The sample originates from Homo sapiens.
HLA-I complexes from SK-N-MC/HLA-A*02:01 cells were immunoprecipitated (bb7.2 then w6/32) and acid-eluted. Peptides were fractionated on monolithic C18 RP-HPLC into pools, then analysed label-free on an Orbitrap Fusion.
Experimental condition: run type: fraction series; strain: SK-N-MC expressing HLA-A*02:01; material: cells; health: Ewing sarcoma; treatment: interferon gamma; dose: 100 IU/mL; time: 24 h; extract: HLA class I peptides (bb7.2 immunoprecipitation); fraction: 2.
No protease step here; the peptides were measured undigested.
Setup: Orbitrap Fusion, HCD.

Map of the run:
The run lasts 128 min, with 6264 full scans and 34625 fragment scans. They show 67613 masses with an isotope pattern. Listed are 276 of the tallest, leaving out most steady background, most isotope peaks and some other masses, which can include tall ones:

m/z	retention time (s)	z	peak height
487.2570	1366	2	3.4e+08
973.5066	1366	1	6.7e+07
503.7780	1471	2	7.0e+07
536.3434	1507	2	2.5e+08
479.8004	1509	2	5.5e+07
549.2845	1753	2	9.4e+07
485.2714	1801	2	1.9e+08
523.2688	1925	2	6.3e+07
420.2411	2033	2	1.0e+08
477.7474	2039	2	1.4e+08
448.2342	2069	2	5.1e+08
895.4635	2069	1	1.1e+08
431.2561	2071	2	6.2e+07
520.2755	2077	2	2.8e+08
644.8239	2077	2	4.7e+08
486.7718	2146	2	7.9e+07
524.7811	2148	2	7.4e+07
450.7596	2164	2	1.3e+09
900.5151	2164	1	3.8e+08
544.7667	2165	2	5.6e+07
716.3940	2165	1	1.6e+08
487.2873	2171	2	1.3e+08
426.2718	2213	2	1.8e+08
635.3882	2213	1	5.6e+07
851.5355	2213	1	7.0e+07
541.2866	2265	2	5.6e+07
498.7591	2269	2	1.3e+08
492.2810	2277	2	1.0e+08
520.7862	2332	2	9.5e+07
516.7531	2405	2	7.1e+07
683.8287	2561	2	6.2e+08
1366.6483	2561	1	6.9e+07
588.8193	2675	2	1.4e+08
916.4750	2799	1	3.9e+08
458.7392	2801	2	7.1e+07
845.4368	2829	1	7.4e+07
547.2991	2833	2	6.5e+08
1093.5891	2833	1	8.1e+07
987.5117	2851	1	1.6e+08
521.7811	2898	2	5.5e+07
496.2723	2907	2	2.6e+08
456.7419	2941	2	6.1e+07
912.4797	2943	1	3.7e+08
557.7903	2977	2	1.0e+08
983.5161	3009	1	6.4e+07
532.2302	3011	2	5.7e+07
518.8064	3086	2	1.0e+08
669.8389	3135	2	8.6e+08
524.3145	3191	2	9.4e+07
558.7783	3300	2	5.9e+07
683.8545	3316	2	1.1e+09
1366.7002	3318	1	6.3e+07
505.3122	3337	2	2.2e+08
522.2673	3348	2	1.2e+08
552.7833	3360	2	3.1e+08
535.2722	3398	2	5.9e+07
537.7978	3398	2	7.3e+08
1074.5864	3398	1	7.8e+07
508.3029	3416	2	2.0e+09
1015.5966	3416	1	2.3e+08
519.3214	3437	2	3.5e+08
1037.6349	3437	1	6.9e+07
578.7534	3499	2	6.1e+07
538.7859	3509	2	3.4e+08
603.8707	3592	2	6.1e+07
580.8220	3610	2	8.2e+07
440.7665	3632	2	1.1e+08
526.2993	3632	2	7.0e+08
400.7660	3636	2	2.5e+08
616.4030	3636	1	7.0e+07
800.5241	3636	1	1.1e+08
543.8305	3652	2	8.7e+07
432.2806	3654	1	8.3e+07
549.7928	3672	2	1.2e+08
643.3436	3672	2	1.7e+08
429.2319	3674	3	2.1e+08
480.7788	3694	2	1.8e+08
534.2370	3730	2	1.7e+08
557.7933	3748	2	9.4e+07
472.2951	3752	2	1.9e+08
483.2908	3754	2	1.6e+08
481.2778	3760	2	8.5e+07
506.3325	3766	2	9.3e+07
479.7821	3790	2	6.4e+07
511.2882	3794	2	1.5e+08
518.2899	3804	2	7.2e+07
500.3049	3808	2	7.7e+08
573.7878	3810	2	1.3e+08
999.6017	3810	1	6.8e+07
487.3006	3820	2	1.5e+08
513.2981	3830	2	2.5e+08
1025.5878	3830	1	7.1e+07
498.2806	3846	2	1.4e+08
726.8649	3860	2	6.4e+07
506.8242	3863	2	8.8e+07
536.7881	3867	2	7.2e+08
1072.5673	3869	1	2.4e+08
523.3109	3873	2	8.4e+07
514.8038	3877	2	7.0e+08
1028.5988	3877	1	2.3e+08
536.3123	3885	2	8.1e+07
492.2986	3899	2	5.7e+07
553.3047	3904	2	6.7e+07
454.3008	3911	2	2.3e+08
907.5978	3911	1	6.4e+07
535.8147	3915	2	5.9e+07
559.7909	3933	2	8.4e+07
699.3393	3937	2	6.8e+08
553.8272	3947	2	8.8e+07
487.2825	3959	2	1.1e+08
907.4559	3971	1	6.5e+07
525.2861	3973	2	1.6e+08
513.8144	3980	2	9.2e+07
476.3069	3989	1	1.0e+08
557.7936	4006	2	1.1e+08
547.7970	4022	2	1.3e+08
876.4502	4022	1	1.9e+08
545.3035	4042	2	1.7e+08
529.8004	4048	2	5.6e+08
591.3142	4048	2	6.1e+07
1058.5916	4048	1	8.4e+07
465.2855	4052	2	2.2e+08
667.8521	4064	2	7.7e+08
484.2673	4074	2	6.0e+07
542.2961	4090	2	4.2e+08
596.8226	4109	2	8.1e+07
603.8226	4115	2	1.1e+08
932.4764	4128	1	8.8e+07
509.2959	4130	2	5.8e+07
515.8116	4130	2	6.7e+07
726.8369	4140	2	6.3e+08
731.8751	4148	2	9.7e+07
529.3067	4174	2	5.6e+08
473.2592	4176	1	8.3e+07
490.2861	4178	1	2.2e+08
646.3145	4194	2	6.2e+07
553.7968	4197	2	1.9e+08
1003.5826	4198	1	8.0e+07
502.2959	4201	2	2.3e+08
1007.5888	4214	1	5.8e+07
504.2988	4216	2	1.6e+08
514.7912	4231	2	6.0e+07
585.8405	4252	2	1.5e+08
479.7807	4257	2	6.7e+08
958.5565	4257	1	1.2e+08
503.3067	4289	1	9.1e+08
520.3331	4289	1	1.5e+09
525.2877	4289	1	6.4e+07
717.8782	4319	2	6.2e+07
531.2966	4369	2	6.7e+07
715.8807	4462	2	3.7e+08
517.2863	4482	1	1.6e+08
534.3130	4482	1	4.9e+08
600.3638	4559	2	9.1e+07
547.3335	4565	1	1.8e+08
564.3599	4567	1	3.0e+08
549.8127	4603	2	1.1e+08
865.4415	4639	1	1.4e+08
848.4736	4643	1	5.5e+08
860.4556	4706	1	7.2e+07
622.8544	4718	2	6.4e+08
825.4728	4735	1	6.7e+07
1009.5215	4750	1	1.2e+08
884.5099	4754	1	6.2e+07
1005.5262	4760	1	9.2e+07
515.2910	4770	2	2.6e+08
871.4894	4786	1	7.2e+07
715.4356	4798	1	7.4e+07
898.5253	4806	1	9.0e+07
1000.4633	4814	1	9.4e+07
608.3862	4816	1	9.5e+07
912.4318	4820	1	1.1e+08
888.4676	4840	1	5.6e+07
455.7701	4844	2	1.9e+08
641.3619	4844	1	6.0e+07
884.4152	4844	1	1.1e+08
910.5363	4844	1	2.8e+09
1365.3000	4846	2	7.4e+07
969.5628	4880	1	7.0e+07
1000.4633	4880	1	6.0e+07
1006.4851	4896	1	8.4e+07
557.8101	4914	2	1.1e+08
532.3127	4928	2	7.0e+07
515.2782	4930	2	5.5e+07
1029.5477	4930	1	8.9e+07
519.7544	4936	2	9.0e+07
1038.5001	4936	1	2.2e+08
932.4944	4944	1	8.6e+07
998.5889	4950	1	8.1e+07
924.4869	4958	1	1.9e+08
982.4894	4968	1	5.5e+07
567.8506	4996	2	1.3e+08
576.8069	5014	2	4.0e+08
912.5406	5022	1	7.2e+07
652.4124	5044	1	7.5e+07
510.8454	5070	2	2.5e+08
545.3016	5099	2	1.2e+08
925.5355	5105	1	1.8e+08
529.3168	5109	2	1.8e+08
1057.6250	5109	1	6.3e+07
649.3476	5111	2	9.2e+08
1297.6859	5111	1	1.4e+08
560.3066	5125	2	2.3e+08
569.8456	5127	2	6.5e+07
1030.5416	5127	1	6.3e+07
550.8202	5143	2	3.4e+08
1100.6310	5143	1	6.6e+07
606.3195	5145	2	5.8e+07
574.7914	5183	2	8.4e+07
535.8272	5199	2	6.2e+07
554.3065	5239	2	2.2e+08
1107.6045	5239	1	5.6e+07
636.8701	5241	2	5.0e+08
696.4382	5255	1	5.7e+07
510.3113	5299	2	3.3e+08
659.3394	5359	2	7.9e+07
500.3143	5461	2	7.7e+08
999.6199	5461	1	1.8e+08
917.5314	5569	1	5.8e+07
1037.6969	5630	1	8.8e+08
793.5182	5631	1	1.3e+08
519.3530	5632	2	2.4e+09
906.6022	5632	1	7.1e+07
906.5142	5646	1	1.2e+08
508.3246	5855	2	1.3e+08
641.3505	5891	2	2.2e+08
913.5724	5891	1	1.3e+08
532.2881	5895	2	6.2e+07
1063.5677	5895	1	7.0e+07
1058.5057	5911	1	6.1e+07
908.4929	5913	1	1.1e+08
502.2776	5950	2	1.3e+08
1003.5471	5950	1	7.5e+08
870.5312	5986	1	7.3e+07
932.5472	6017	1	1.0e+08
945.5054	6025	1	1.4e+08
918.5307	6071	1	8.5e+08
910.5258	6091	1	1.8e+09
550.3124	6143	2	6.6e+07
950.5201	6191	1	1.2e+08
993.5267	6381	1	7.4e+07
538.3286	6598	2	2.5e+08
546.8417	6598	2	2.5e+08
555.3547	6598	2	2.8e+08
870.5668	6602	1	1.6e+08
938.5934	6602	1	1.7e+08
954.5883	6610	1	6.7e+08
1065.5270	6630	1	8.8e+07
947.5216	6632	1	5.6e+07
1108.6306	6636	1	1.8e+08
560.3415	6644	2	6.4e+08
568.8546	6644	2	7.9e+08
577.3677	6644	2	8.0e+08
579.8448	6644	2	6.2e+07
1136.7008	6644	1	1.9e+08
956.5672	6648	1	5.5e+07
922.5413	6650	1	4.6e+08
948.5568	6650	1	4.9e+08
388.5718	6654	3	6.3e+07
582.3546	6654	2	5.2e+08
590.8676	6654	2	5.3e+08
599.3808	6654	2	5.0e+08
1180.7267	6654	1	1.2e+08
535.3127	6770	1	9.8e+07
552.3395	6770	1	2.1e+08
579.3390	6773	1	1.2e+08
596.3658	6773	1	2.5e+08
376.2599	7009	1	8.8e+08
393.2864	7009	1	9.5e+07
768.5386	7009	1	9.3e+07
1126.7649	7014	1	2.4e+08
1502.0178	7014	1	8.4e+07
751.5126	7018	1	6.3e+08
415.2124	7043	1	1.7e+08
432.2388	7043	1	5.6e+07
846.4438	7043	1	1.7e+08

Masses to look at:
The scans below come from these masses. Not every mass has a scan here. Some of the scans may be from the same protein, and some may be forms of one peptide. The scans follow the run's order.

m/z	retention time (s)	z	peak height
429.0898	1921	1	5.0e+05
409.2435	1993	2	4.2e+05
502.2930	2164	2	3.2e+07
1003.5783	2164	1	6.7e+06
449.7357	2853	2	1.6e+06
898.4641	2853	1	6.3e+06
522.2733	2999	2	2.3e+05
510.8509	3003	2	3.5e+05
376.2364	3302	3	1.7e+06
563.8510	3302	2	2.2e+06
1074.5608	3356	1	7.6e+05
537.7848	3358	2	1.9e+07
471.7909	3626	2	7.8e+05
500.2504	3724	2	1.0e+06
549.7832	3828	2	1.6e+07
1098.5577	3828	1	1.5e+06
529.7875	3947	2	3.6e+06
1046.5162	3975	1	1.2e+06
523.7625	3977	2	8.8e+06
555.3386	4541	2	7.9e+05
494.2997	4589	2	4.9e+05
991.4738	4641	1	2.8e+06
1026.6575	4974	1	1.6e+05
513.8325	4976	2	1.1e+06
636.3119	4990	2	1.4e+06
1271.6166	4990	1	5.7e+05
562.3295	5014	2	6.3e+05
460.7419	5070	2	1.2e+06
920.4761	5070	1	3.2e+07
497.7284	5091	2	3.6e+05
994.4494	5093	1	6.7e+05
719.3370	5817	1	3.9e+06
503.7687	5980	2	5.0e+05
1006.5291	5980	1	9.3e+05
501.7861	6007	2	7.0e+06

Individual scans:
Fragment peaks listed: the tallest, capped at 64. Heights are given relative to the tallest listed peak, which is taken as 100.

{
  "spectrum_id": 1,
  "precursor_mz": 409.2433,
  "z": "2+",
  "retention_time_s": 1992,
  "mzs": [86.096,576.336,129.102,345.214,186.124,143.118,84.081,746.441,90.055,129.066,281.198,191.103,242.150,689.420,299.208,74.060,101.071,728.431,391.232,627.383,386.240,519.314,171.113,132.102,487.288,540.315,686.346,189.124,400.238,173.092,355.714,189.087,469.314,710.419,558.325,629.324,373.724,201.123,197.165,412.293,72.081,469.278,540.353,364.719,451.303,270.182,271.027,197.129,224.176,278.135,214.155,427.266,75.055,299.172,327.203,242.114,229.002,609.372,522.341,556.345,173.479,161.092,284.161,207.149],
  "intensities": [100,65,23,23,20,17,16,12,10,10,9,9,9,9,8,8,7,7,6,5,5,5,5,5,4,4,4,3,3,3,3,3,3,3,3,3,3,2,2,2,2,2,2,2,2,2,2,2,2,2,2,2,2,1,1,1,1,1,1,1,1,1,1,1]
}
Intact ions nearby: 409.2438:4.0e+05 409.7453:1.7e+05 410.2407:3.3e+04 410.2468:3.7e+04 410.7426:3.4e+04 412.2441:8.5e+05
Ion assignments:
- 90.055: y1
- 191.103: y2
- 278.135: y3
- 519.314: y5
- 576.336: y6
- 689.420: y7
- 345.214: y7++
- 746.441: y8
- 373.724: y8++
- 129.066: b2
- 242.150: b3
- 299.172: b4
- 427.266: b5
- 540.353: b6
- 627.383: b7
- 728.431: b8
- 364.719: b8++
- 173.092: y2-H2O
- 558.325: y6-H2O
- 522.341: b6-H2O
- 609.372: b7-H2O
- 710.419: b8-H2O
- 355.714: b8-H2O++
- 101.071: a2
- 214.155: a3
- 400.238: precursor-H2O++
- 143.118: internal-GI-CO
- 161.092: internal-ST-CO
- 171.113: internal-GI
- 186.124: internal-GK
- 189.087: internal-ST
- 201.123: internal-LS
- 299.208: internal-IGK
- 386.240: internal-GKLS
- 412.293: internal-IGKL
- 74.060: immonium T
- 84.081: immonium K-NH3
- 86.096: immonium L/I
Putative peptide: AGIGKLSTA (prob. 99%)

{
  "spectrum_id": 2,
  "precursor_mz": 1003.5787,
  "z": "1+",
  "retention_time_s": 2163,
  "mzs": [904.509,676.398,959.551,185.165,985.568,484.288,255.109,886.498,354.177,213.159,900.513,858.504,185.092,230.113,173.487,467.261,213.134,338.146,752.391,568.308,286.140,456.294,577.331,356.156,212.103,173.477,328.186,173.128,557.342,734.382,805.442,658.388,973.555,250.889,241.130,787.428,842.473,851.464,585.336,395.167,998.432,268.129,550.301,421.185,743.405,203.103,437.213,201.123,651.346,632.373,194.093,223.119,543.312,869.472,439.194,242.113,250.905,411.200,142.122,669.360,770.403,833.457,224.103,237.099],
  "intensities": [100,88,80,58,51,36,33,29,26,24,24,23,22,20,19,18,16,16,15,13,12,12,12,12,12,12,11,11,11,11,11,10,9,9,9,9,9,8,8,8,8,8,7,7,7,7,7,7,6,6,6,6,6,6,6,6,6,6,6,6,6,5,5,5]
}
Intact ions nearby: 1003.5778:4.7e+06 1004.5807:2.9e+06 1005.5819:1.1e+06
Ion assignments:
- 676.398: y6
- 213.159: b2
- 328.186: b3
- 484.288: b4
- 585.336: b5
- 787.428: b7
- 886.498: b8
- 658.388: y6-H2O
- 467.261: b4-NH3
- 568.308: b5-NH3
- 669.360: b6-NH3
- 770.403: b7-NH3
- 869.472: b8-NH3
- 185.165: a2
- 456.294: a4
- 557.342: a5
- 858.504: a8
- 985.568: precursor-H2O
Putative peptide: IVDRTTTVV (prob. 98%)

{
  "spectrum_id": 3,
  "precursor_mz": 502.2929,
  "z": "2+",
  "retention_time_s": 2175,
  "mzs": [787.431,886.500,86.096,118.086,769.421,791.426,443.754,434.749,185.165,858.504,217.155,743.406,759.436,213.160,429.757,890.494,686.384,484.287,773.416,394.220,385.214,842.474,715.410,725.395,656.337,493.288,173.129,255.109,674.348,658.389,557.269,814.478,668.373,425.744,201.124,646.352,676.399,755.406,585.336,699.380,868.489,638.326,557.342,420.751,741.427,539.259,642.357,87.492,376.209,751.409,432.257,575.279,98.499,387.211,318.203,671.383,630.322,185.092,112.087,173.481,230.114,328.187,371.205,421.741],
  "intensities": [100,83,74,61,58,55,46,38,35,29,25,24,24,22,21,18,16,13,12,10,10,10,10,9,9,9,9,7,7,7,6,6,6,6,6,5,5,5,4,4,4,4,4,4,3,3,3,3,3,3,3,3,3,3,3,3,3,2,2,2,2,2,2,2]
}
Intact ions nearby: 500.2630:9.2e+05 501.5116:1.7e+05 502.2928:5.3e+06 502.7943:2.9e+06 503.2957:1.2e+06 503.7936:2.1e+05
The same neutral mass as scan 2, at another charge and at about the same time. The peaks in common include that scan's b2, b3, b4, b5, b7, b8 and y6.
Ion assignments:
- 118.086: y1
- 217.155: y2
- 318.203: y3
- 676.399: y6
- 791.426: y7
- 890.494: y8
- 213.160: b2
- 328.187: b3
- 484.287: b4
- 585.336: b5
- 686.384: b6
- 787.431: b7
- 394.220: b7++
- 886.500: b8
- 443.754: b8++
- 658.389: y6-H2O
- 773.416: y7-H2O
- 387.211: y7-H2O++
- 668.373: b6-H2O
- 769.421: b7-H2O
- 385.214: b7-H2O++
- 868.489: b8-H2O
- 434.749: b8-H2O++
- 185.165: a2
- 557.342: a5
- 759.436: a7
- 858.504: a8
- 493.288: precursor-H2O++
- 173.129: internal-TV-CO
- 201.124: internal-TV
- 371.205: internal-VDR
- 86.096: immonium L/I
- 112.087: immonium R-NH3
Putative peptide: IVDRTTTVV (prob. 99%)

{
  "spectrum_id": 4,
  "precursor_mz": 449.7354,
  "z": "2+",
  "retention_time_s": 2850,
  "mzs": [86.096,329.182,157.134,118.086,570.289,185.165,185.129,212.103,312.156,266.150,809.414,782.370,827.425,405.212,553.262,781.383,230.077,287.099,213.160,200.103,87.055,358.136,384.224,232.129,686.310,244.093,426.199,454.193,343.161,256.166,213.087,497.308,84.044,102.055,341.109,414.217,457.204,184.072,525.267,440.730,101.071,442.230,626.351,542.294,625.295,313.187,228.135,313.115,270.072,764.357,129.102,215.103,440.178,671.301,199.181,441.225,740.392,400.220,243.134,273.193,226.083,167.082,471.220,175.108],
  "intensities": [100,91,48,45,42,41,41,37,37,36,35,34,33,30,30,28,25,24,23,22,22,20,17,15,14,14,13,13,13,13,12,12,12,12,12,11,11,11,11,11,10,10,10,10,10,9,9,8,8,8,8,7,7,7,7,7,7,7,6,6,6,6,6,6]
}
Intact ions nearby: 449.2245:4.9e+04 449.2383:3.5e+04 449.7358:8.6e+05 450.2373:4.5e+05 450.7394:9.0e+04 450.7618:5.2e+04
Ion assignments:
- 118.086: y1
- 232.129: y2
- 329.182: y3
- 400.220: y4
- 686.310: y7
- 213.160: b2
- 442.230: b4
- 570.289: b6
- 781.383: b8
- 215.103: y2-NH3
- 312.156: y3-NH3
- 782.370: y8-NH3
- 553.262: b6-NH3
- 764.357: b8-NH3
- 185.165: a2
- 542.294: a6
- 440.730: precursor-H2O++
- 441.225: precursor-NH3++
- 212.103: internal-PN
- 228.135: internal-LN
- 230.077: internal-ND
- 244.093: internal-DGA
- 287.099: internal-NDG
- 343.161: internal-LND
- 358.136: internal-NDGA
- 86.096: immonium L/I
- 87.055: immonium N
Putative peptide: VLNDGAPNV (prob. 98%)

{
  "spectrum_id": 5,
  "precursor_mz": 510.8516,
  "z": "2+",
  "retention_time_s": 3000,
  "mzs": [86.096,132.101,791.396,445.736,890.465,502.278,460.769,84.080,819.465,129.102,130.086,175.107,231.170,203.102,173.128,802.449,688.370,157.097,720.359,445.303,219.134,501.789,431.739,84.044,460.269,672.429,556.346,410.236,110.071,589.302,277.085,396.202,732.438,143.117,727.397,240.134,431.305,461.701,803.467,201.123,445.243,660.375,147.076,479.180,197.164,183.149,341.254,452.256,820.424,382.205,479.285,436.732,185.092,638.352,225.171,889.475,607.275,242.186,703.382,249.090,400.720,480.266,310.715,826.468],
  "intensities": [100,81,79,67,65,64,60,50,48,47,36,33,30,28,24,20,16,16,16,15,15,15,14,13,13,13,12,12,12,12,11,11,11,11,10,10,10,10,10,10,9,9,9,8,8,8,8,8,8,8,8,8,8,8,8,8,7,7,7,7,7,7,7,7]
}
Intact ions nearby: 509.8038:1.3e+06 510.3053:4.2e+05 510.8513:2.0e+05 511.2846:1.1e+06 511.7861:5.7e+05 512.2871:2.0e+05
Ion assignments:
- 132.101: y1
- 231.170: y2
- 242.186: b2
- 445.303: b8++
- 84.080: immonium K-NH3
- 86.096: immonium L/I
- 110.071: immonium H
Putative peptide: KLHGKILVI (prob. 90%)
Probable co-eluting peptide: TTM[Oxidation]EKLAVL, 2+, precursor 511.28. Ions: b2 203.102, b4 479.180, b5 607.275, y6 672.429, b6 720.359, b7 791.396, y7 819.465, b8 890.465

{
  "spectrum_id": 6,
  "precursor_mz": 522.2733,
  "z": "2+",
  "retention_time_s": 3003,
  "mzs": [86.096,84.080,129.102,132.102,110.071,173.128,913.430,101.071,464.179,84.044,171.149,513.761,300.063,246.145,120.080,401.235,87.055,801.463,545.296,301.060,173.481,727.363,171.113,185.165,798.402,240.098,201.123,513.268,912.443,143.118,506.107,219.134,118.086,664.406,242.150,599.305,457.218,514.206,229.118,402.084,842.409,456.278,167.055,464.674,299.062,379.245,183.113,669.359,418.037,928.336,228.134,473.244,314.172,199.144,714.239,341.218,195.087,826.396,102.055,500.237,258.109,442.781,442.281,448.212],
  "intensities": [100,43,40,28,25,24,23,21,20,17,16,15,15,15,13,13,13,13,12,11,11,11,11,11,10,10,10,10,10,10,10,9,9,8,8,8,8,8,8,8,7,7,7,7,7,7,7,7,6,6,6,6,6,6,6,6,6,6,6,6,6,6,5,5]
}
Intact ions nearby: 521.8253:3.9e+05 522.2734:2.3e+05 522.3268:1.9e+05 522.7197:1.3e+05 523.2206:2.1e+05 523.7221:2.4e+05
Ion assignments:
- 132.102: y1
- 246.145: y2
- 341.218: b3
- 599.305: b5
- 727.363: b6
- 798.402: b7
- 912.443: b8
- 228.134: y2-H2O
- 229.118: y2-NH3
- 185.165: a2
- 513.268: precursor-H2O++
- 513.761: precursor-NH3++
- 500.237: internal-LQEE
- 84.044: immonium E-H2O
- 86.096: immonium L/I
- 87.055: immonium N
- 101.071: immonium Q
- 102.055: immonium E
Putative peptide: VLQEEQANL (prob. 99%)

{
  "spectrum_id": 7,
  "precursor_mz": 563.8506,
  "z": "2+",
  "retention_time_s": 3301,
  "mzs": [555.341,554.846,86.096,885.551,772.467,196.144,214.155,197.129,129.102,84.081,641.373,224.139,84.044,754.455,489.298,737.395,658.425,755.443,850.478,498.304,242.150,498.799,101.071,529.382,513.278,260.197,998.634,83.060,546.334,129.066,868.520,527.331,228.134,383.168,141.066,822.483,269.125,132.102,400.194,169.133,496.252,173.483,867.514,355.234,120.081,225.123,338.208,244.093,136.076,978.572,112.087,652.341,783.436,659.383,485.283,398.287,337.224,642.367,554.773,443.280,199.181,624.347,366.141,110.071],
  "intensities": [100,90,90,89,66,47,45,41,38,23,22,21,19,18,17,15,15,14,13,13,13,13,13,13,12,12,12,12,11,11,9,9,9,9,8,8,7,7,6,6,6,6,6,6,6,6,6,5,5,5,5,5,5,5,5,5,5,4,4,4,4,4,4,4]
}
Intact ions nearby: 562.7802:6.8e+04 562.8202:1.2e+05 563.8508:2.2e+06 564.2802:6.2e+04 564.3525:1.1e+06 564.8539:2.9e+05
Ion assignments:
- 132.102: y1
- 260.197: y2
- 529.382: y4
- 658.425: y5
- 772.467: y6
- 885.551: y7
- 443.280: y7++
- 998.634: y8
- 242.150: b2
- 355.234: b3
- 498.304: b8++
- 754.455: y6-H2O
- 755.443: y6-NH3
- 868.520: y7-NH3
- 224.139: b2-H2O
- 225.123: b2-NH3
- 337.224: b3-H2O
- 338.208: b3-NH3
- 737.395: b6-NH3
- 850.478: b7-NH3
- 978.572: b8-NH3
- 489.298: b8-H2O++
- 101.071: a1
- 214.155: a2
- 554.846: precursor-H2O++
- 555.341: precursor-NH3++
- 228.134: internal-LN
- 244.093: internal-NE
- 398.287: internal-RIK
- 400.194: internal-NER
- 513.278: internal-LNER
- 527.331: internal-ERIK
- 84.044: immonium E-H2O
- 84.081: immonium K-NH3
- 86.096: immonium L/I
- 112.087: immonium R-NH3
Putative peptide: QLLNERIKL (prob. 99%)

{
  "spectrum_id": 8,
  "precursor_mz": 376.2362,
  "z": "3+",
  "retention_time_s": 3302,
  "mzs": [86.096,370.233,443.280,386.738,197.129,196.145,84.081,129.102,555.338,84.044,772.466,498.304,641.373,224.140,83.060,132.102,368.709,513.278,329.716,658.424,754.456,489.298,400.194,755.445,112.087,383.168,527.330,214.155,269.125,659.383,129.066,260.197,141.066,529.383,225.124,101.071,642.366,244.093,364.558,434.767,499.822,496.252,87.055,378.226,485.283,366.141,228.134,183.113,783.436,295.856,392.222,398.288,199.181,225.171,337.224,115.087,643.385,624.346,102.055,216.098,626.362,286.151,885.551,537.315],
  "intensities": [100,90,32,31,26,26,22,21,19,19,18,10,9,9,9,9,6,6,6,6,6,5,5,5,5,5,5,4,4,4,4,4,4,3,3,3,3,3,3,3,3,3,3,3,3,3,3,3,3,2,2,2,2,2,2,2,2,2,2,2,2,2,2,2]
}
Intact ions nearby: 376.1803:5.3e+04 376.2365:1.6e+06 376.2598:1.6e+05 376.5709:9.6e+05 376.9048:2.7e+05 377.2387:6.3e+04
The same neutral mass as scan 7, in a different charge state and at about the same time. Recurring here: that scan's b8++, y1, y2, y4, y5, y6, y7 and y7++.
Ion assignments:
- 132.102: y1
- 260.197: y2
- 529.383: y4
- 658.424: y5
- 329.716: y5++
- 772.466: y6
- 386.738: y6++
- 885.551: y7
- 443.280: y7++
- 295.856: y7+++
- 499.822: y8++
- 498.304: b8++
- 754.456: y6-H2O
- 755.445: y6-NH3
- 378.226: y6-NH3++
- 434.767: y7-NH3++
- 224.140: b2-H2O
- 225.124: b2-NH3
- 337.224: b3-H2O
- 368.709: b6-H2O++
- 489.298: b8-H2O++
- 101.071: a1
- 214.155: a2
- 370.233: precursor-H2O+++
- 216.098: internal-NE-CO
- 228.134: internal-LN
- 244.093: internal-NE
- 286.151: internal-ER
- 398.288: internal-RIK
- 400.194: internal-NER
- 513.278: internal-LNER
- 527.330: internal-ERIK
- 84.044: immonium E-H2O
- 84.081: immonium K-NH3
- 86.096: immonium L/I
- 87.055: immonium N
- 102.055: immonium E
- 112.087: immonium R-NH3
Putative peptide: QLLNERIKL (prob. 99%)

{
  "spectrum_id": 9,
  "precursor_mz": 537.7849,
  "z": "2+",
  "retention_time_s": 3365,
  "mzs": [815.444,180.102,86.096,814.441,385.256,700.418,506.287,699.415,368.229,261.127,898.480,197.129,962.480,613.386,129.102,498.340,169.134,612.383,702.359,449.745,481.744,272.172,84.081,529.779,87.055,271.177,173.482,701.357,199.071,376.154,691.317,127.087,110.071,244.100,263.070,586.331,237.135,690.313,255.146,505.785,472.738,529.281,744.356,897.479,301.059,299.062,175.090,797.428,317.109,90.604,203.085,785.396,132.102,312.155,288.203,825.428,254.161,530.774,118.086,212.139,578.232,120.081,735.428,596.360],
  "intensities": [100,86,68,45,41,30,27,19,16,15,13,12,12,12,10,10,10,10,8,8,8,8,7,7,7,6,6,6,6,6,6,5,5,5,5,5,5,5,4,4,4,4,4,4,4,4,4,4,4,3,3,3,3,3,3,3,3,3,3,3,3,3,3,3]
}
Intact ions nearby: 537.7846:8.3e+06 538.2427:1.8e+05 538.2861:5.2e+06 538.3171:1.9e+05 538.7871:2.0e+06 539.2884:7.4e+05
Ion assignments:
- 132.102: y1
- 288.203: y2
- 385.256: y3
- 498.340: y4
- 612.383: y5
- 699.415: y6
- 814.441: y7
- 261.127: b2
- 376.154: b3
- 690.313: b6
- 271.177: y2-NH3
- 368.229: y3-NH3
- 897.479: y8-CH4SO
- 197.129: b2-CH4SO
- 312.155: b3-CH4SO
- 505.785: precursor-CH4SO++
- 317.109: internal-DSN
- 86.096: immonium L/I
- 87.055: immonium N
Putative peptide: LM[Oxidation]DSNLPRL (prob. 99%)

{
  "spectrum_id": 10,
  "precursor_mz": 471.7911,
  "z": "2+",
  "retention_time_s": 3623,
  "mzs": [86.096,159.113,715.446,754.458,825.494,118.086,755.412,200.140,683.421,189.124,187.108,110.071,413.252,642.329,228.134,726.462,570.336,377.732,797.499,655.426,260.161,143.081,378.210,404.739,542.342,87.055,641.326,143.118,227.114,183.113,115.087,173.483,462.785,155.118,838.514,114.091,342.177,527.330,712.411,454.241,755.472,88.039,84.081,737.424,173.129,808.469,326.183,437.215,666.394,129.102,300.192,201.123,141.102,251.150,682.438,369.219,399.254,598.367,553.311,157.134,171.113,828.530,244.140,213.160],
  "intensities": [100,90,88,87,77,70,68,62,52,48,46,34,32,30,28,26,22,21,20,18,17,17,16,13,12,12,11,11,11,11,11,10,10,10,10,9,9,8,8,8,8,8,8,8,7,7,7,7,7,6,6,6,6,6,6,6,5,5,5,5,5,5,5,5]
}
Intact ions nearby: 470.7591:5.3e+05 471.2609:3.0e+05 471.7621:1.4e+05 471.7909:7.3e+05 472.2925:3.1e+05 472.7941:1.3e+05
Ion assignments:
- 118.086: y1
- 189.124: y2
- 260.161: y3
- 715.446: y7
- 828.530: y8
- 228.134: b2
- 570.336: b5
- 683.421: b6
- 754.458: b7
- 377.732: b7++
- 825.494: b8
- 413.252: b8++
- 171.113: y2-H2O
- 454.241: b4-NH3
- 553.311: b5-NH3
- 666.394: b6-NH3
- 737.424: b7-NH3
- 369.219: b7-NH3++
- 808.469: b8-NH3
- 404.739: b8-NH3++
- 87.055: a1
- 200.140: a2
- 542.342: a5
- 655.426: a6
- 726.462: a7
- 797.499: a8
- 462.785: precursor-H2O++
- 115.087: internal-AA-CO
- 143.081: internal-AA
- 173.129: internal-LS-CO
- 183.113: internal-LS-H2O
- 201.123: internal-LS
- 213.160: internal-VI
- 244.140: internal-SR
- 86.096: immonium L/I
Putative peptide: NLSRVIAAV (prob. 99%)

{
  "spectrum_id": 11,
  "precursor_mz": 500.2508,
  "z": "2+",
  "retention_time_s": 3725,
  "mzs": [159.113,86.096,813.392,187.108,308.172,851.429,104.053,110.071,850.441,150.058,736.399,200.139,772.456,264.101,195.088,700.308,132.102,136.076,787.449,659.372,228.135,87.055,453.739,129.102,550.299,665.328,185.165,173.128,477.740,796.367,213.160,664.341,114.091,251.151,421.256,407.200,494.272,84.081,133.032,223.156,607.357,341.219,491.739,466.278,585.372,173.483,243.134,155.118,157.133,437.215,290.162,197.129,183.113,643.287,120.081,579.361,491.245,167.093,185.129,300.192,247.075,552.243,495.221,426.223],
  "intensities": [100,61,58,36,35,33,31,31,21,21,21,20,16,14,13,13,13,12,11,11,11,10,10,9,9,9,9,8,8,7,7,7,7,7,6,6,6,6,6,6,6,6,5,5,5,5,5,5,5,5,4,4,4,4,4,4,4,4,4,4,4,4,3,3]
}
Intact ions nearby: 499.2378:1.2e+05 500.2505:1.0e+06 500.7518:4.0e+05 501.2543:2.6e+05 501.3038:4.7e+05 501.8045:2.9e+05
Ion assignments:
- 150.058: y1
- 264.101: y2
- 643.287: y5
- 700.308: y6
- 813.392: y7
- 407.200: y7++
- 187.108: b2
- 300.192: b3
- 494.272: b5
- 607.357: b6
- 736.399: b7
- 850.441: b8
- 247.075: y2-NH3
- 796.367: y7-NH3
- 159.113: a2
- 466.278: a5
- 579.361: a6
- 491.245: precursor-H2O++
- 491.739: precursor-NH3++
- 167.093: internal-GH-CO
- 185.165: internal-VL-CO
- 195.088: internal-GH
- 213.160: internal-VL
- 223.156: internal-HL-CO
- 243.134: internal-LE
- 251.151: internal-HL
- 308.172: internal-LGH
- 421.256: internal-LGHL
- 437.215: internal-GHLE
- 86.096: immonium L/I
- 87.055: immonium N
- 104.053: immonium M
- 110.071: immonium H
Putative peptide: SVLGHLENM (prob. 99%)

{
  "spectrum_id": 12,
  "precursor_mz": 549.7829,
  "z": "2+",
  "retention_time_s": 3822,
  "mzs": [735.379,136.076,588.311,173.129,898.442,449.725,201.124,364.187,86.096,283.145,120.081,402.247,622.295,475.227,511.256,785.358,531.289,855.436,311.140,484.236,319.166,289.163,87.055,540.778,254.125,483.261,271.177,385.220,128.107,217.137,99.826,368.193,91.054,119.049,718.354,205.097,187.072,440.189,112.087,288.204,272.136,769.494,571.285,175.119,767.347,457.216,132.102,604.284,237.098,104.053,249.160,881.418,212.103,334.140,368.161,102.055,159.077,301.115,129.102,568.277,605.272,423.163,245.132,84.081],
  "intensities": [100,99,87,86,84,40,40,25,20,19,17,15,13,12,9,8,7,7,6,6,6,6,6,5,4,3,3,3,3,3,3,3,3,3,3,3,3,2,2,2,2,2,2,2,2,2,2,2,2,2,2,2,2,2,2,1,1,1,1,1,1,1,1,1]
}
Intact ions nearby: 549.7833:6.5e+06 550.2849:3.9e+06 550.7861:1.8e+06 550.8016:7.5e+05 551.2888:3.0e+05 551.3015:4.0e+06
Ion assignments:
- 132.102: y1
- 288.204: y2
- 402.247: y3
- 531.289: y4
- 588.311: y5
- 735.379: y6
- 368.193: y6++
- 898.442: y7
- 449.725: y7++
- 201.124: b2
- 364.187: b3
- 511.256: b4
- 568.277: b5
- 484.236: b8++
- 271.177: y2-NH3
- 385.220: y3-NH3
- 571.285: y5-NH3
- 718.354: y6-NH3
- 881.418: y7-NH3
- 475.227: b8-H2O++
- 173.129: a2
- 483.261: a4
- 540.778: precursor-H2O++
- 159.077: internal-GE-CO
- 187.072: internal-GE
- 205.097: internal-FG
- 283.145: internal-YF-CO
- 301.115: internal-GEN
- 311.140: internal-YF
- 334.140: internal-FGE
- 368.161: internal-YFG
- 457.216: internal-GENR
- 86.096: immonium L/I
- 87.055: immonium N
- 102.055: immonium E
- 112.087: immonium R-NH3
- 120.081: immonium F
- 136.076: immonium Y
Putative peptide: SLYFGENRL (prob. 99%)

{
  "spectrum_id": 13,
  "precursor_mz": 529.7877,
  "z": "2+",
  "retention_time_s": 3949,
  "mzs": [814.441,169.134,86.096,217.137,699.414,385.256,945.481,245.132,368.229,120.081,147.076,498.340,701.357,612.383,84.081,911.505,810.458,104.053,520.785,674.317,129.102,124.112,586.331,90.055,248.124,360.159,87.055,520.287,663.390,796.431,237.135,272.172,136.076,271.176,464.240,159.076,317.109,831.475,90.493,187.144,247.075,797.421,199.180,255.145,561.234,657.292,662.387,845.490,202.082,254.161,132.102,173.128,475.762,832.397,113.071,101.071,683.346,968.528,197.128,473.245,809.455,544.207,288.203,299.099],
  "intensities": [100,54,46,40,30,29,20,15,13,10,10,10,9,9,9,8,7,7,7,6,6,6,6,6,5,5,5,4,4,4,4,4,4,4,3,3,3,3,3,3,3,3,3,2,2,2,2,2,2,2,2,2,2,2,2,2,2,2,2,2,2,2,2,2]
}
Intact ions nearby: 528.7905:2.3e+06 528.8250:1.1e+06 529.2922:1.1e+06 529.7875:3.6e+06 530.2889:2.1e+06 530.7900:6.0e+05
Relative to scan 9, this peptide measures about 15.99 Da lighter. Shared peaks include that scan's y1, y2, y3, y4, y5, y6 and y7. Shifted by that mass: that scan's b2 to 245.132, b3 to 360.159, b6 to 674.317.
Ion assignments:
- 132.102: y1
- 288.203: y2
- 385.256: y3
- 498.340: y4
- 612.383: y5
- 699.414: y6
- 814.441: y7
- 945.481: y8
- 473.245: y8++
- 245.132: b2
- 360.159: b3
- 561.234: b5
- 674.317: b6
- 464.240: b8++
- 271.176: y2-NH3
- 368.229: y3-NH3
- 796.431: y7-H2O
- 797.421: y7-NH3
- 544.207: b5-NH3
- 657.292: b6-NH3
- 217.137: a2
- 520.785: precursor-H2O++
- 202.082: internal-SN
- 247.075: internal-MD
- 254.161: internal-PR
- 299.099: internal-DSN-H2O
- 317.109: internal-DSN
- 86.096: immonium L/I
- 87.055: immonium N
- 104.053: immonium M
Putative peptide: LMDSNLPRL (prob. 99%)

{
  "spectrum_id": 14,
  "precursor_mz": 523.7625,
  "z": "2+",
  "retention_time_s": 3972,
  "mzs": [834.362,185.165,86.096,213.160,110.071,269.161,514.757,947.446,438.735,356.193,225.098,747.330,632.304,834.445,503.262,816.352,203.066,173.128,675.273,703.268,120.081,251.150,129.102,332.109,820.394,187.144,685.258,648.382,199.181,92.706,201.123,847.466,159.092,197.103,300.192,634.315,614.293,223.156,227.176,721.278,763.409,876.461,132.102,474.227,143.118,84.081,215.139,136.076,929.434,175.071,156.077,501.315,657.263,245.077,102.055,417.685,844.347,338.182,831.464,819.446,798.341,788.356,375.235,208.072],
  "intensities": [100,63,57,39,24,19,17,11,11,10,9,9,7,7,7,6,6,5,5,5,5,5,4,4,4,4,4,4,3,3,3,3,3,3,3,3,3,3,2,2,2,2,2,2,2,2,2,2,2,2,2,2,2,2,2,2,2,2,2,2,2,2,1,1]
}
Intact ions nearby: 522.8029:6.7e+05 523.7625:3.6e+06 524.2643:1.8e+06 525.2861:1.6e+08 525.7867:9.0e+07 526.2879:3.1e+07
Ion assignments:
- 132.102: y1
- 269.161: y2
- 356.193: y3
- 503.262: y4
- 632.304: y5
- 747.330: y6
- 834.362: y7
- 417.685: y7++
- 947.446: y8
- 474.227: y8++
- 213.160: b2
- 300.192: b3
- 251.150: y2-H2O
- 338.182: y3-H2O
- 614.293: y5-H2O
- 816.352: y7-H2O
- 929.434: y8-H2O
- 185.165: a2
- 514.757: precursor-H2O++
- 173.128: internal-LS-CO
- 175.071: internal-SD-CO
- 197.103: internal-SH-CO
- 201.123: internal-LS
- 203.066: internal-SD
- 225.098: internal-SH
- 245.077: internal-DE
- 332.109: internal-SDE
- 86.096: immonium L/I
- 102.055: immonium E
- 110.071: immonium H
- 120.081: immonium F
Putative peptide: VLSDEFSHL (prob. 99%)

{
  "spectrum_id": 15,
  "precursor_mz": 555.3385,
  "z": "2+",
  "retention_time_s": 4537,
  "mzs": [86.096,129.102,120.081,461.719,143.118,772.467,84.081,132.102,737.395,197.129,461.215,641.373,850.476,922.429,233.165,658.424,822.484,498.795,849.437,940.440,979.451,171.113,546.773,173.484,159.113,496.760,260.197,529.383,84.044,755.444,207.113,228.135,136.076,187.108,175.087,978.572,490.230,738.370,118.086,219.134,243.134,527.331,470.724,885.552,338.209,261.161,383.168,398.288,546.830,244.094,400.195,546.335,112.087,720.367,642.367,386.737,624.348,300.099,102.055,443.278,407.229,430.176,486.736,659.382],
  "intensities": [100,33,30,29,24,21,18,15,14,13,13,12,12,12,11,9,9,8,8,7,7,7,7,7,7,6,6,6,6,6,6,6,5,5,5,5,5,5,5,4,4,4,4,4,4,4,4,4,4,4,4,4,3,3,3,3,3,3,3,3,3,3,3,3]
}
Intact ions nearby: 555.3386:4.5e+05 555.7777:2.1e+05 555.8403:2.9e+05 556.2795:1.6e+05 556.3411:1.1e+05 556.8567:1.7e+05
Relative to scan 7, the neutral mass is about 17.02 Da lighter. The peaks in common include that scan's y1, y2, y4, y5, y6, y7 and y7++. Shifted by that mass: scan 7's b3 to 338.209.
Ion assignments:
- 132.102: y1
- 260.197: y2
- 529.383: y4
- 658.424: y5
- 772.467: y6
- 386.737: y6++
- 885.552: y7
- 443.278: y7++
- 338.209: b3
- 737.395: b6
- 850.476: b7
- 978.572: b8
- 755.444: y6-NH3
- 207.113: b2-H2O
- 720.367: b6-NH3
- 84.044: a1
- 197.129: a2
- 822.484: a7
- 546.335: precursor-H2O++
- 546.830: precursor-NH3++
- 228.135: internal-LN
- 244.094: internal-NE
- 398.288: internal-RIK
- 400.195: internal-NER
- 527.331: internal-ERIK
- 84.081: immonium K-NH3
- 86.096: immonium L/I
- 102.055: immonium E
- 112.087: immonium R-NH3
Putative peptide: [Gln->pyro-Glu]-QLLNERIKL (prob. 99%)

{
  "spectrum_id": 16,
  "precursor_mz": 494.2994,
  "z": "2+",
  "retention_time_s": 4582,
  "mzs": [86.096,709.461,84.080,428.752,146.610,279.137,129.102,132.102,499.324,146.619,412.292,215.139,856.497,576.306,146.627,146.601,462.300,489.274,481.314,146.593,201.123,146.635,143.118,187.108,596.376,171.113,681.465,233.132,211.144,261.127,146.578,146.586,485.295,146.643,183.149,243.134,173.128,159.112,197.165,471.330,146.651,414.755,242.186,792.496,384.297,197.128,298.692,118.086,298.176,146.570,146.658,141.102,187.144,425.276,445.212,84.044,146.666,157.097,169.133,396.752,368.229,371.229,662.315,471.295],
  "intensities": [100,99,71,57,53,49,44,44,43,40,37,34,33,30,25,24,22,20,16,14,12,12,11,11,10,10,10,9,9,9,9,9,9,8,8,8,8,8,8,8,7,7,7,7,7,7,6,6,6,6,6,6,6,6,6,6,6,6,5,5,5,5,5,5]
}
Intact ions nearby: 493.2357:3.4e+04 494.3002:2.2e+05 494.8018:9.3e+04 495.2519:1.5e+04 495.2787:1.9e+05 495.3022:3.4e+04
Ion assignments:
- 132.102: y1
- 279.137: y2
- 489.274: y4
- 576.306: y5
- 242.186: b2
- 412.292: b4
- 499.324: b5
- 596.376: b6
- 298.692: b6++
- 709.461: b7
- 856.497: b8
- 428.752: b8++
- 215.139: y2-CH4SO
- 261.127: y2-H2O
- 425.276: y4-CH4SO
- 481.314: b5-H2O
- 792.496: b8-CH4SO
- 384.297: a4
- 471.330: a5
- 681.465: a7
- 462.300: precursor-CH4SO++
- 485.295: precursor-H2O++
- 143.118: internal-LG-CO
- 171.113: internal-LG
- 173.128: internal-IS-CO
- 183.149: internal-PL-CO
- 201.123: internal-IS
- 211.144: internal-PL
- 298.176: internal-ISP
- 371.229: internal-LGIS
- 445.212: internal-SPLM[Oxidation]
- 84.080: immonium K-NH3
- 86.096: immonium L/I
Putative peptide: KLGISPLM[Oxidation]L (prob. 99%)

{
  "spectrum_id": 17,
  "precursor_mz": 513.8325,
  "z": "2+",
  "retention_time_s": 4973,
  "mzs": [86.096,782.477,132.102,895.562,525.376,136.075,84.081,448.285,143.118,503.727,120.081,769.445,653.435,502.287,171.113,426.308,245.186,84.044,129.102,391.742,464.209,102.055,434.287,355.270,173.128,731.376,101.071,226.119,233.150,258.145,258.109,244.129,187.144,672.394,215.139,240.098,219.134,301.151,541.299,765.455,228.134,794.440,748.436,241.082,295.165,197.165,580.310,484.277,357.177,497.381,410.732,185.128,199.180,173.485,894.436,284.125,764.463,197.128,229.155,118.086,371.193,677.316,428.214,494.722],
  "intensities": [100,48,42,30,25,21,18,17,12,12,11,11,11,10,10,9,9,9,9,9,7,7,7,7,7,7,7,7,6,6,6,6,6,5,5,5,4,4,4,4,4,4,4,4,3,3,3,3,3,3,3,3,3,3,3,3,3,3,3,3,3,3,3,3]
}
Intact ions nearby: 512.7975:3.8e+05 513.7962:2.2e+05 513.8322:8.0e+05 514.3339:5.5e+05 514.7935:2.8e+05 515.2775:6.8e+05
Ion assignments:
- 132.102: y1
- 245.186: y2
- 502.287: y4
- 672.394: y6
- 355.270: b3
- 426.308: b4
- 525.376: b5
- 653.435: b6
- 782.477: b7
- 391.742: b7++
- 895.562: b8
- 448.285: b8++
- 484.277: y4-H2O
- 764.463: b7-H2O
- 765.455: b7-NH3
- 497.381: a5
- 143.118: internal-AV-CO
- 171.113: internal-AV
- 185.128: internal-LA
- 228.134: internal-VQ
- 240.098: internal-QE-H2O
- 258.109: internal-QE
- 357.177: internal-VQE
- 371.193: internal-QEL
- 428.214: internal-AVQE
- 84.044: immonium E-H2O
- 84.081: immonium K-NH3
- 86.096: immonium L/I
- 101.071: immonium Q
- 102.055: immonium E
Putative peptide: KLLAVQELL (prob. 99%)

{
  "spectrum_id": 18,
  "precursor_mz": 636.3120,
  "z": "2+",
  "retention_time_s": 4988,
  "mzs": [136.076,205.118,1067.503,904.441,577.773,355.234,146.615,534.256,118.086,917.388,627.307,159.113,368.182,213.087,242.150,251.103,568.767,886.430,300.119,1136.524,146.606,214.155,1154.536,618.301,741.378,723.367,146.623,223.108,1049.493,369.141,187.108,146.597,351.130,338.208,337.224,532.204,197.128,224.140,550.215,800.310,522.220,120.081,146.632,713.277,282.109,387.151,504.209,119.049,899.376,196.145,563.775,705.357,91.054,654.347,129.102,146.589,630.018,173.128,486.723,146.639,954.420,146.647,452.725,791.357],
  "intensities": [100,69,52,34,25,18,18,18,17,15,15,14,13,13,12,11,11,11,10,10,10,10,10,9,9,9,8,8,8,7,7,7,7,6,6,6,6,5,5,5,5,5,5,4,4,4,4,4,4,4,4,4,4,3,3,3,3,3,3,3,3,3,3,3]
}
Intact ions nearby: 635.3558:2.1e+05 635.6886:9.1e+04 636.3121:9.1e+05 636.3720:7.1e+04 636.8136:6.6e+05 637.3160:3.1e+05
Ion assignments:
- 118.086: y1
- 205.118: y2
- 368.182: y3
- 917.388: y8
- 242.150: b2
- 355.234: b3
- 654.347: b6
- 741.378: b7
- 904.441: b8
- 1067.503: b9
- 1154.536: b10
- 187.108: y2-H2O
- 899.376: y8-H2O
- 224.140: b2-H2O
- 337.224: b3-H2O
- 338.208: b3-NH3
- 723.367: b7-H2O
- 886.430: b8-H2O
- 1049.493: b9-H2O
- 1136.524: b10-H2O
- 214.155: a2
- 627.307: precursor-H2O++
- 213.087: internal-PD
- 223.108: internal-SY-CO
- 251.103: internal-SY
- 282.109: internal-PDS-H2O
- 300.119: internal-PDS
- 387.151: internal-PDSS
- 550.215: internal-PDSSY
- 713.277: internal-PDSSYY
- 136.076: immonium Y
Putative peptide: QLLPDSSYYSV (prob. 99%)

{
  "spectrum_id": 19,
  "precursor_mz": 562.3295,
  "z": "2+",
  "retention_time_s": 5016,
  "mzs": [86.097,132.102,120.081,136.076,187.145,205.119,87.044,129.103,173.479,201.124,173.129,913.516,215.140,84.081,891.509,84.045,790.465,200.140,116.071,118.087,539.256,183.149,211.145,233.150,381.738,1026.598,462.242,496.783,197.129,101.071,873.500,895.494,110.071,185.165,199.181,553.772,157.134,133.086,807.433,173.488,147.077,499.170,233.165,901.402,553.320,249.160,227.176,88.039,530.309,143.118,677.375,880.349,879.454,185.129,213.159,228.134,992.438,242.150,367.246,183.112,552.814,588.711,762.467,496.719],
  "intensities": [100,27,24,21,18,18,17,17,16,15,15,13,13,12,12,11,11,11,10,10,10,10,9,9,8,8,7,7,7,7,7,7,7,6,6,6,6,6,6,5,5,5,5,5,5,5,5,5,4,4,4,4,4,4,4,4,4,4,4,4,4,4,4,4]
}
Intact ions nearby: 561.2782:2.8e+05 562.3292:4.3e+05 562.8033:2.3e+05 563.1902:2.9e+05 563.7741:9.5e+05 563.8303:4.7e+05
Ion assignments:
- 132.102: y1
- 233.150: y2
- 913.516: y7
- 1026.598: y8
- 211.145: b2
- 530.309: b4
- 677.375: b5
- 790.465: b6
- 891.509: b7
- 496.783: b8++
- 215.140: y2-H2O
- 873.500: b7-H2O
- 183.149: a2
- 762.467: a6
- 553.320: precursor-H2O++
- 86.097: immonium L/I
- 120.081: immonium F
- 136.076: immonium Y
Putative peptide: PLYRFITTI (prob. 99%)

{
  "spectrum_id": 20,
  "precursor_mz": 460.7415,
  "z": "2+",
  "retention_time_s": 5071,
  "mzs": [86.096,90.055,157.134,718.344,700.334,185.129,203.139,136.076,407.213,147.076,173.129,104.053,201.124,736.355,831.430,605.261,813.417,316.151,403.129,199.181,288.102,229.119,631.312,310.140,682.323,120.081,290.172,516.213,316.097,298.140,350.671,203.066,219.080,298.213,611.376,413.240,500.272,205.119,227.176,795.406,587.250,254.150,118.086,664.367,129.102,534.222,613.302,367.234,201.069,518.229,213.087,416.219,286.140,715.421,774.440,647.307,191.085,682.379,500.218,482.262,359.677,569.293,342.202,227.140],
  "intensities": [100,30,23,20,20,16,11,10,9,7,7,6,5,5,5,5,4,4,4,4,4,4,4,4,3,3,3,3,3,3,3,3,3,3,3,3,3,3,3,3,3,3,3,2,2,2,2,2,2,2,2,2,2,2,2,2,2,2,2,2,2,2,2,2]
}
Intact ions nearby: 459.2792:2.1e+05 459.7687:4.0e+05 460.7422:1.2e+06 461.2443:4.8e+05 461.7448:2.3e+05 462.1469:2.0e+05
Ion assignments:
- 90.055: y1
- 203.139: y2
- 290.172: y3
- 736.355: y7
- 185.129: b2
- 298.213: b3
- 413.240: b4
- 500.272: b5
- 631.312: b6
- 718.344: b7
- 831.430: b8
- 605.261: y6-H2O
- 482.262: b5-H2O
- 613.302: b6-H2O
- 700.334: b7-H2O
- 813.417: b8-H2O
- 157.134: a2
- 173.129: internal-SL-CO
- 191.085: internal-SM-CO
- 199.181: internal-LI-CO
- 201.069: internal-SM-H2O
- 201.124: internal-SL
- 203.066: internal-DS
- 219.080: internal-SM
- 227.176: internal-LI
- 229.119: internal-ID
- 298.140: internal-IDS-H2O
- 316.151: internal-IDS
- 342.202: internal-LID
- 86.096: immonium L/I
- 104.053: immonium M
Putative peptide: ALIDSMSLA (prob. 99%)

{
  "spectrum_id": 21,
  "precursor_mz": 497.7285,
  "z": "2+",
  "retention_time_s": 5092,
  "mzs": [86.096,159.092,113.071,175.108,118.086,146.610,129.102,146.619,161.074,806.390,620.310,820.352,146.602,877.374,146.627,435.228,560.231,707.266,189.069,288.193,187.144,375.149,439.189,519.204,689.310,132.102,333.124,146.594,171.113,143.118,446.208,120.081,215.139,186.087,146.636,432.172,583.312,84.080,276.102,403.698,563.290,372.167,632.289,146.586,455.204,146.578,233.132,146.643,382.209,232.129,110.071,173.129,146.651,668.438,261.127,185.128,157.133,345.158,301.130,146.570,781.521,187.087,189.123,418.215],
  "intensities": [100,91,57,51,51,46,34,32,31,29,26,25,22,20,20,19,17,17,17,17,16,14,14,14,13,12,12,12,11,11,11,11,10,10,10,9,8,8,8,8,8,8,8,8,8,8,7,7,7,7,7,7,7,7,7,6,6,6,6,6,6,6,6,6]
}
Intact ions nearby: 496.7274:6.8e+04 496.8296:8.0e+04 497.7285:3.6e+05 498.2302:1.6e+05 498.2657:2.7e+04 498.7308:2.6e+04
Ion assignments:
- 118.086: y1
- 175.108: y2
- 288.193: y3
- 435.228: y4
- 563.290: y6
- 620.310: y7
- 806.390: y8
- 189.069: b2
- 375.149: b3
- 432.172: b4
- 560.231: b6
- 707.266: b7
- 820.352: b8
- 877.374: b9
- 161.074: a2
- 143.118: internal-LG-CO
- 171.113: internal-LG
- 186.087: internal-GGA
- 233.132: internal-M[Oxidation]L-CO
- 261.127: internal-M[Oxidation]L
- 276.102: internal-GAM[Oxidation]
- 301.130: internal-WGG
- 333.124: internal-GGAM[Oxidation]
- 372.167: internal-WGGA
- 86.096: immonium L/I
- 159.092: immonium W
Putative peptide: GMWGGAM[Oxidation]LGV (prob. 99%)

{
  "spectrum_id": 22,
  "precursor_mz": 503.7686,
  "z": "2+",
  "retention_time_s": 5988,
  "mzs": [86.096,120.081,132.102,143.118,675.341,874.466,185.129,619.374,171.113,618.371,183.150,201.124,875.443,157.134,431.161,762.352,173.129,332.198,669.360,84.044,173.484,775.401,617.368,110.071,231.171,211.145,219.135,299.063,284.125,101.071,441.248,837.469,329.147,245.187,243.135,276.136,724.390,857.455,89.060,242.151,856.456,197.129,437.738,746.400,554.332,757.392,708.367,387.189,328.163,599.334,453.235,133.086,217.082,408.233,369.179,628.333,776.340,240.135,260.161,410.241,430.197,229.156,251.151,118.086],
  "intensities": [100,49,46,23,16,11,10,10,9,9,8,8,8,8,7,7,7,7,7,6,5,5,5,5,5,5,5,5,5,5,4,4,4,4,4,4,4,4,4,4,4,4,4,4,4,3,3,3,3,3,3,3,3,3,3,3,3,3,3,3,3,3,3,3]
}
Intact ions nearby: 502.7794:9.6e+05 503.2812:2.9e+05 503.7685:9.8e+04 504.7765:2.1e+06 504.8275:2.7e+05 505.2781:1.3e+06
Ion assignments:
- 132.102: y1
- 245.187: y2
- 675.341: y6
- 185.129: b2
- 332.198: b3
- 762.352: b7
- 875.443: b8
- 157.134: a2
- 284.125: internal-PGE
- 431.161: internal-PGEM[Oxidation]
- 84.044: immonium E-H2O
- 86.096: immonium L/I
- 120.081: immonium F
Putative peptide: LAFPGEM[Oxidation]LL (prob. 95%)

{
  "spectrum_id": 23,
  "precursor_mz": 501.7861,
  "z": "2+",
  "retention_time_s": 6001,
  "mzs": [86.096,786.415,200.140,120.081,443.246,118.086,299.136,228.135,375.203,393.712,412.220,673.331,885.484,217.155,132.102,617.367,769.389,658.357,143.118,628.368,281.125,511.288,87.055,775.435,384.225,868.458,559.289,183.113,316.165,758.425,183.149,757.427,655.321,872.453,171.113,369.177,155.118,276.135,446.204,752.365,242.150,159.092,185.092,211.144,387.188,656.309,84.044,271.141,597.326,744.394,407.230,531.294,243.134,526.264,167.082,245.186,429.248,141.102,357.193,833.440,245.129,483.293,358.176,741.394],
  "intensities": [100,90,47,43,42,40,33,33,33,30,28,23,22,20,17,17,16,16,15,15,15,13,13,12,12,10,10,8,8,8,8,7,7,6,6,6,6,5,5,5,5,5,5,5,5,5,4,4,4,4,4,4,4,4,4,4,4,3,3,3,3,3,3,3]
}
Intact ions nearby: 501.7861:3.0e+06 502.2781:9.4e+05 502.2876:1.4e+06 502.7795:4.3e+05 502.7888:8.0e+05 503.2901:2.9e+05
Ion assignments:
- 118.086: y1
- 217.155: y2
- 628.368: y6
- 775.435: y7
- 228.135: b2
- 375.203: b3
- 559.289: b5
- 673.331: b6
- 786.415: b7
- 885.484: b8
- 757.427: y7-H2O
- 357.193: b3-H2O
- 358.176: b3-NH3
- 655.321: b6-H2O
- 656.309: b6-NH3
- 769.389: b7-NH3
- 868.458: b8-NH3
- 87.055: a1
- 200.140: a2
- 531.294: a5
- 758.425: a7
- 167.082: internal-PS-H2O
- 185.092: internal-PS
- 245.129: internal-FP
- 281.125: internal-PSN-H2O
- 299.136: internal-PSN
- 412.220: internal-PSNL
- 446.204: internal-FPSN
- 511.288: internal-PSNLV
- 86.096: immonium L/I
- 120.081: immonium F
Putative peptide: NLFPSNLVV (prob. 99%)
Probable co-eluting peptide: GLSEPIFQL, 2+, precursor 502.28. Ions: y1 132.102, b2 171.113, b4 387.188, y3 407.230, b6 597.326, y5 617.367, b7 744.394, y7 833.440, b8 872.453

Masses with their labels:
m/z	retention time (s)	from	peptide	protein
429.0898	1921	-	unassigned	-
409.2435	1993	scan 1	AGIGKLSTA	ANKHD1 (or a close relative)
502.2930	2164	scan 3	IVDRTTTVV	SLC1A4
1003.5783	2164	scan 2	IVDRTTTVV	SLC1A4
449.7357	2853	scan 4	VLNDGAPNV	FTSJ3
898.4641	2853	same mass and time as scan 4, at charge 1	VLNDGAPNV	FTSJ3
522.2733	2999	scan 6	VLQEEQANL	FTSJ3
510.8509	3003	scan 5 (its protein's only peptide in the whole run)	KLHGKILVI	RBM41 (rests on one peptide)
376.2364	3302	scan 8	QLLNERIKL	SMC3
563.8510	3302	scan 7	QLLNERIKL	SMC3
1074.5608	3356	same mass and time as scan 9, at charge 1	LM[Oxidation]DSNLPRL	HTT
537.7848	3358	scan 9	LM[Oxidation]DSNLPRL	HTT
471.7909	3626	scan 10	NLSRVIAAV	HTT
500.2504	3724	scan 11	SVLGHLENM	ANKHD1
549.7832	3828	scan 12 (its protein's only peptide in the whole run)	SLYFGENRL	PMPCB (rests on one peptide)
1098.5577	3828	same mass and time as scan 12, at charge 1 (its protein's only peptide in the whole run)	SLYFGENRL	PMPCB (rests on one peptide)
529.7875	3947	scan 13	LMDSNLPRL	HTT
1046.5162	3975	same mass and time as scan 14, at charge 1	VLSDEFSHL	SMC3
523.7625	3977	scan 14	VLSDEFSHL	SMC3
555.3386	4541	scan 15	[Gln->pyro-Glu]-QLLNERIKL	SMC3
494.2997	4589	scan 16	KLGISPLM[Oxidation]L	ANKHD1 (or a close relative)
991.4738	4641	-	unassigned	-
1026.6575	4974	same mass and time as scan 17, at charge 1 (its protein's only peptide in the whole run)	KLLAVQELL	EEPD1 (rests on one peptide)
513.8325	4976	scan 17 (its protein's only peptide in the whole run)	KLLAVQELL	EEPD1 (rests on one peptide)
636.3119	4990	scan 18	QLLPDSSYYSV	IPO8
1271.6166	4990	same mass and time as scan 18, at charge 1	QLLPDSSYYSV	IPO8
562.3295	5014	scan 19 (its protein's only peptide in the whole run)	PLYRFITTI	ERGIC1 (rests on one peptide)
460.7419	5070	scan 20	ALIDSMSLA	XRCC5
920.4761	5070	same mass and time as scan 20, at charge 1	ALIDSMSLA	XRCC5
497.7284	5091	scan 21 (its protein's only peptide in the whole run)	GMWGGAM[Oxidation]LGV	TMEM276 (rests on one peptide)
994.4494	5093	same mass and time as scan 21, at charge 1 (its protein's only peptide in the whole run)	GMWGGAM[Oxidation]LGV	TMEM276 (rests on one peptide)
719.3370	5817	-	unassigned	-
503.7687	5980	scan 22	LAFPGEM[Oxidation]LL	SLC1A4
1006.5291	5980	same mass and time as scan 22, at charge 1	LAFPGEM[Oxidation]LL	SLC1A4
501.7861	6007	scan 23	NLFPSNLVV	SLC1A4

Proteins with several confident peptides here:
- Scans 1, 11 and 16: 3 peptides of Ankyrin repeat and KH domain-containing protein 1 (ANKHD1, Q8IWZ3). These scans cover residues 153-161, 1188-1196 and 2253-2261 of its 2542 residues. 2 of the peptides could also come from a close relative.
- Scans 2, 3, 22 and 23: 3 peptides of Neutral amino acid transporter A (SLC1A4, P43007). These scans cover residues 75-83, 177-185 and 454-462 of its 532 residues.
- Scans 4 and 6: 2 peptides of pre-rRNA 2'-O-ribose RNA methyltransferase FTSJ3 (FTSJ3, Q8IY81). These scans cover residues 114-122 and 520-528 of its 847 residues.
- Scans 7, 8, 14 and 15: 2 peptides of Structural maintenance of chromosomes protein 3 (SMC3, Q9UQE7). These scans cover residues 48-56 and 813-821 of its 1217 residues.
- Scans 9, 10 and 13: 2 peptides of Huntingtin (HTT, P42858). These scans cover residues 158-166 and 1001-1009 of its 3142 residues.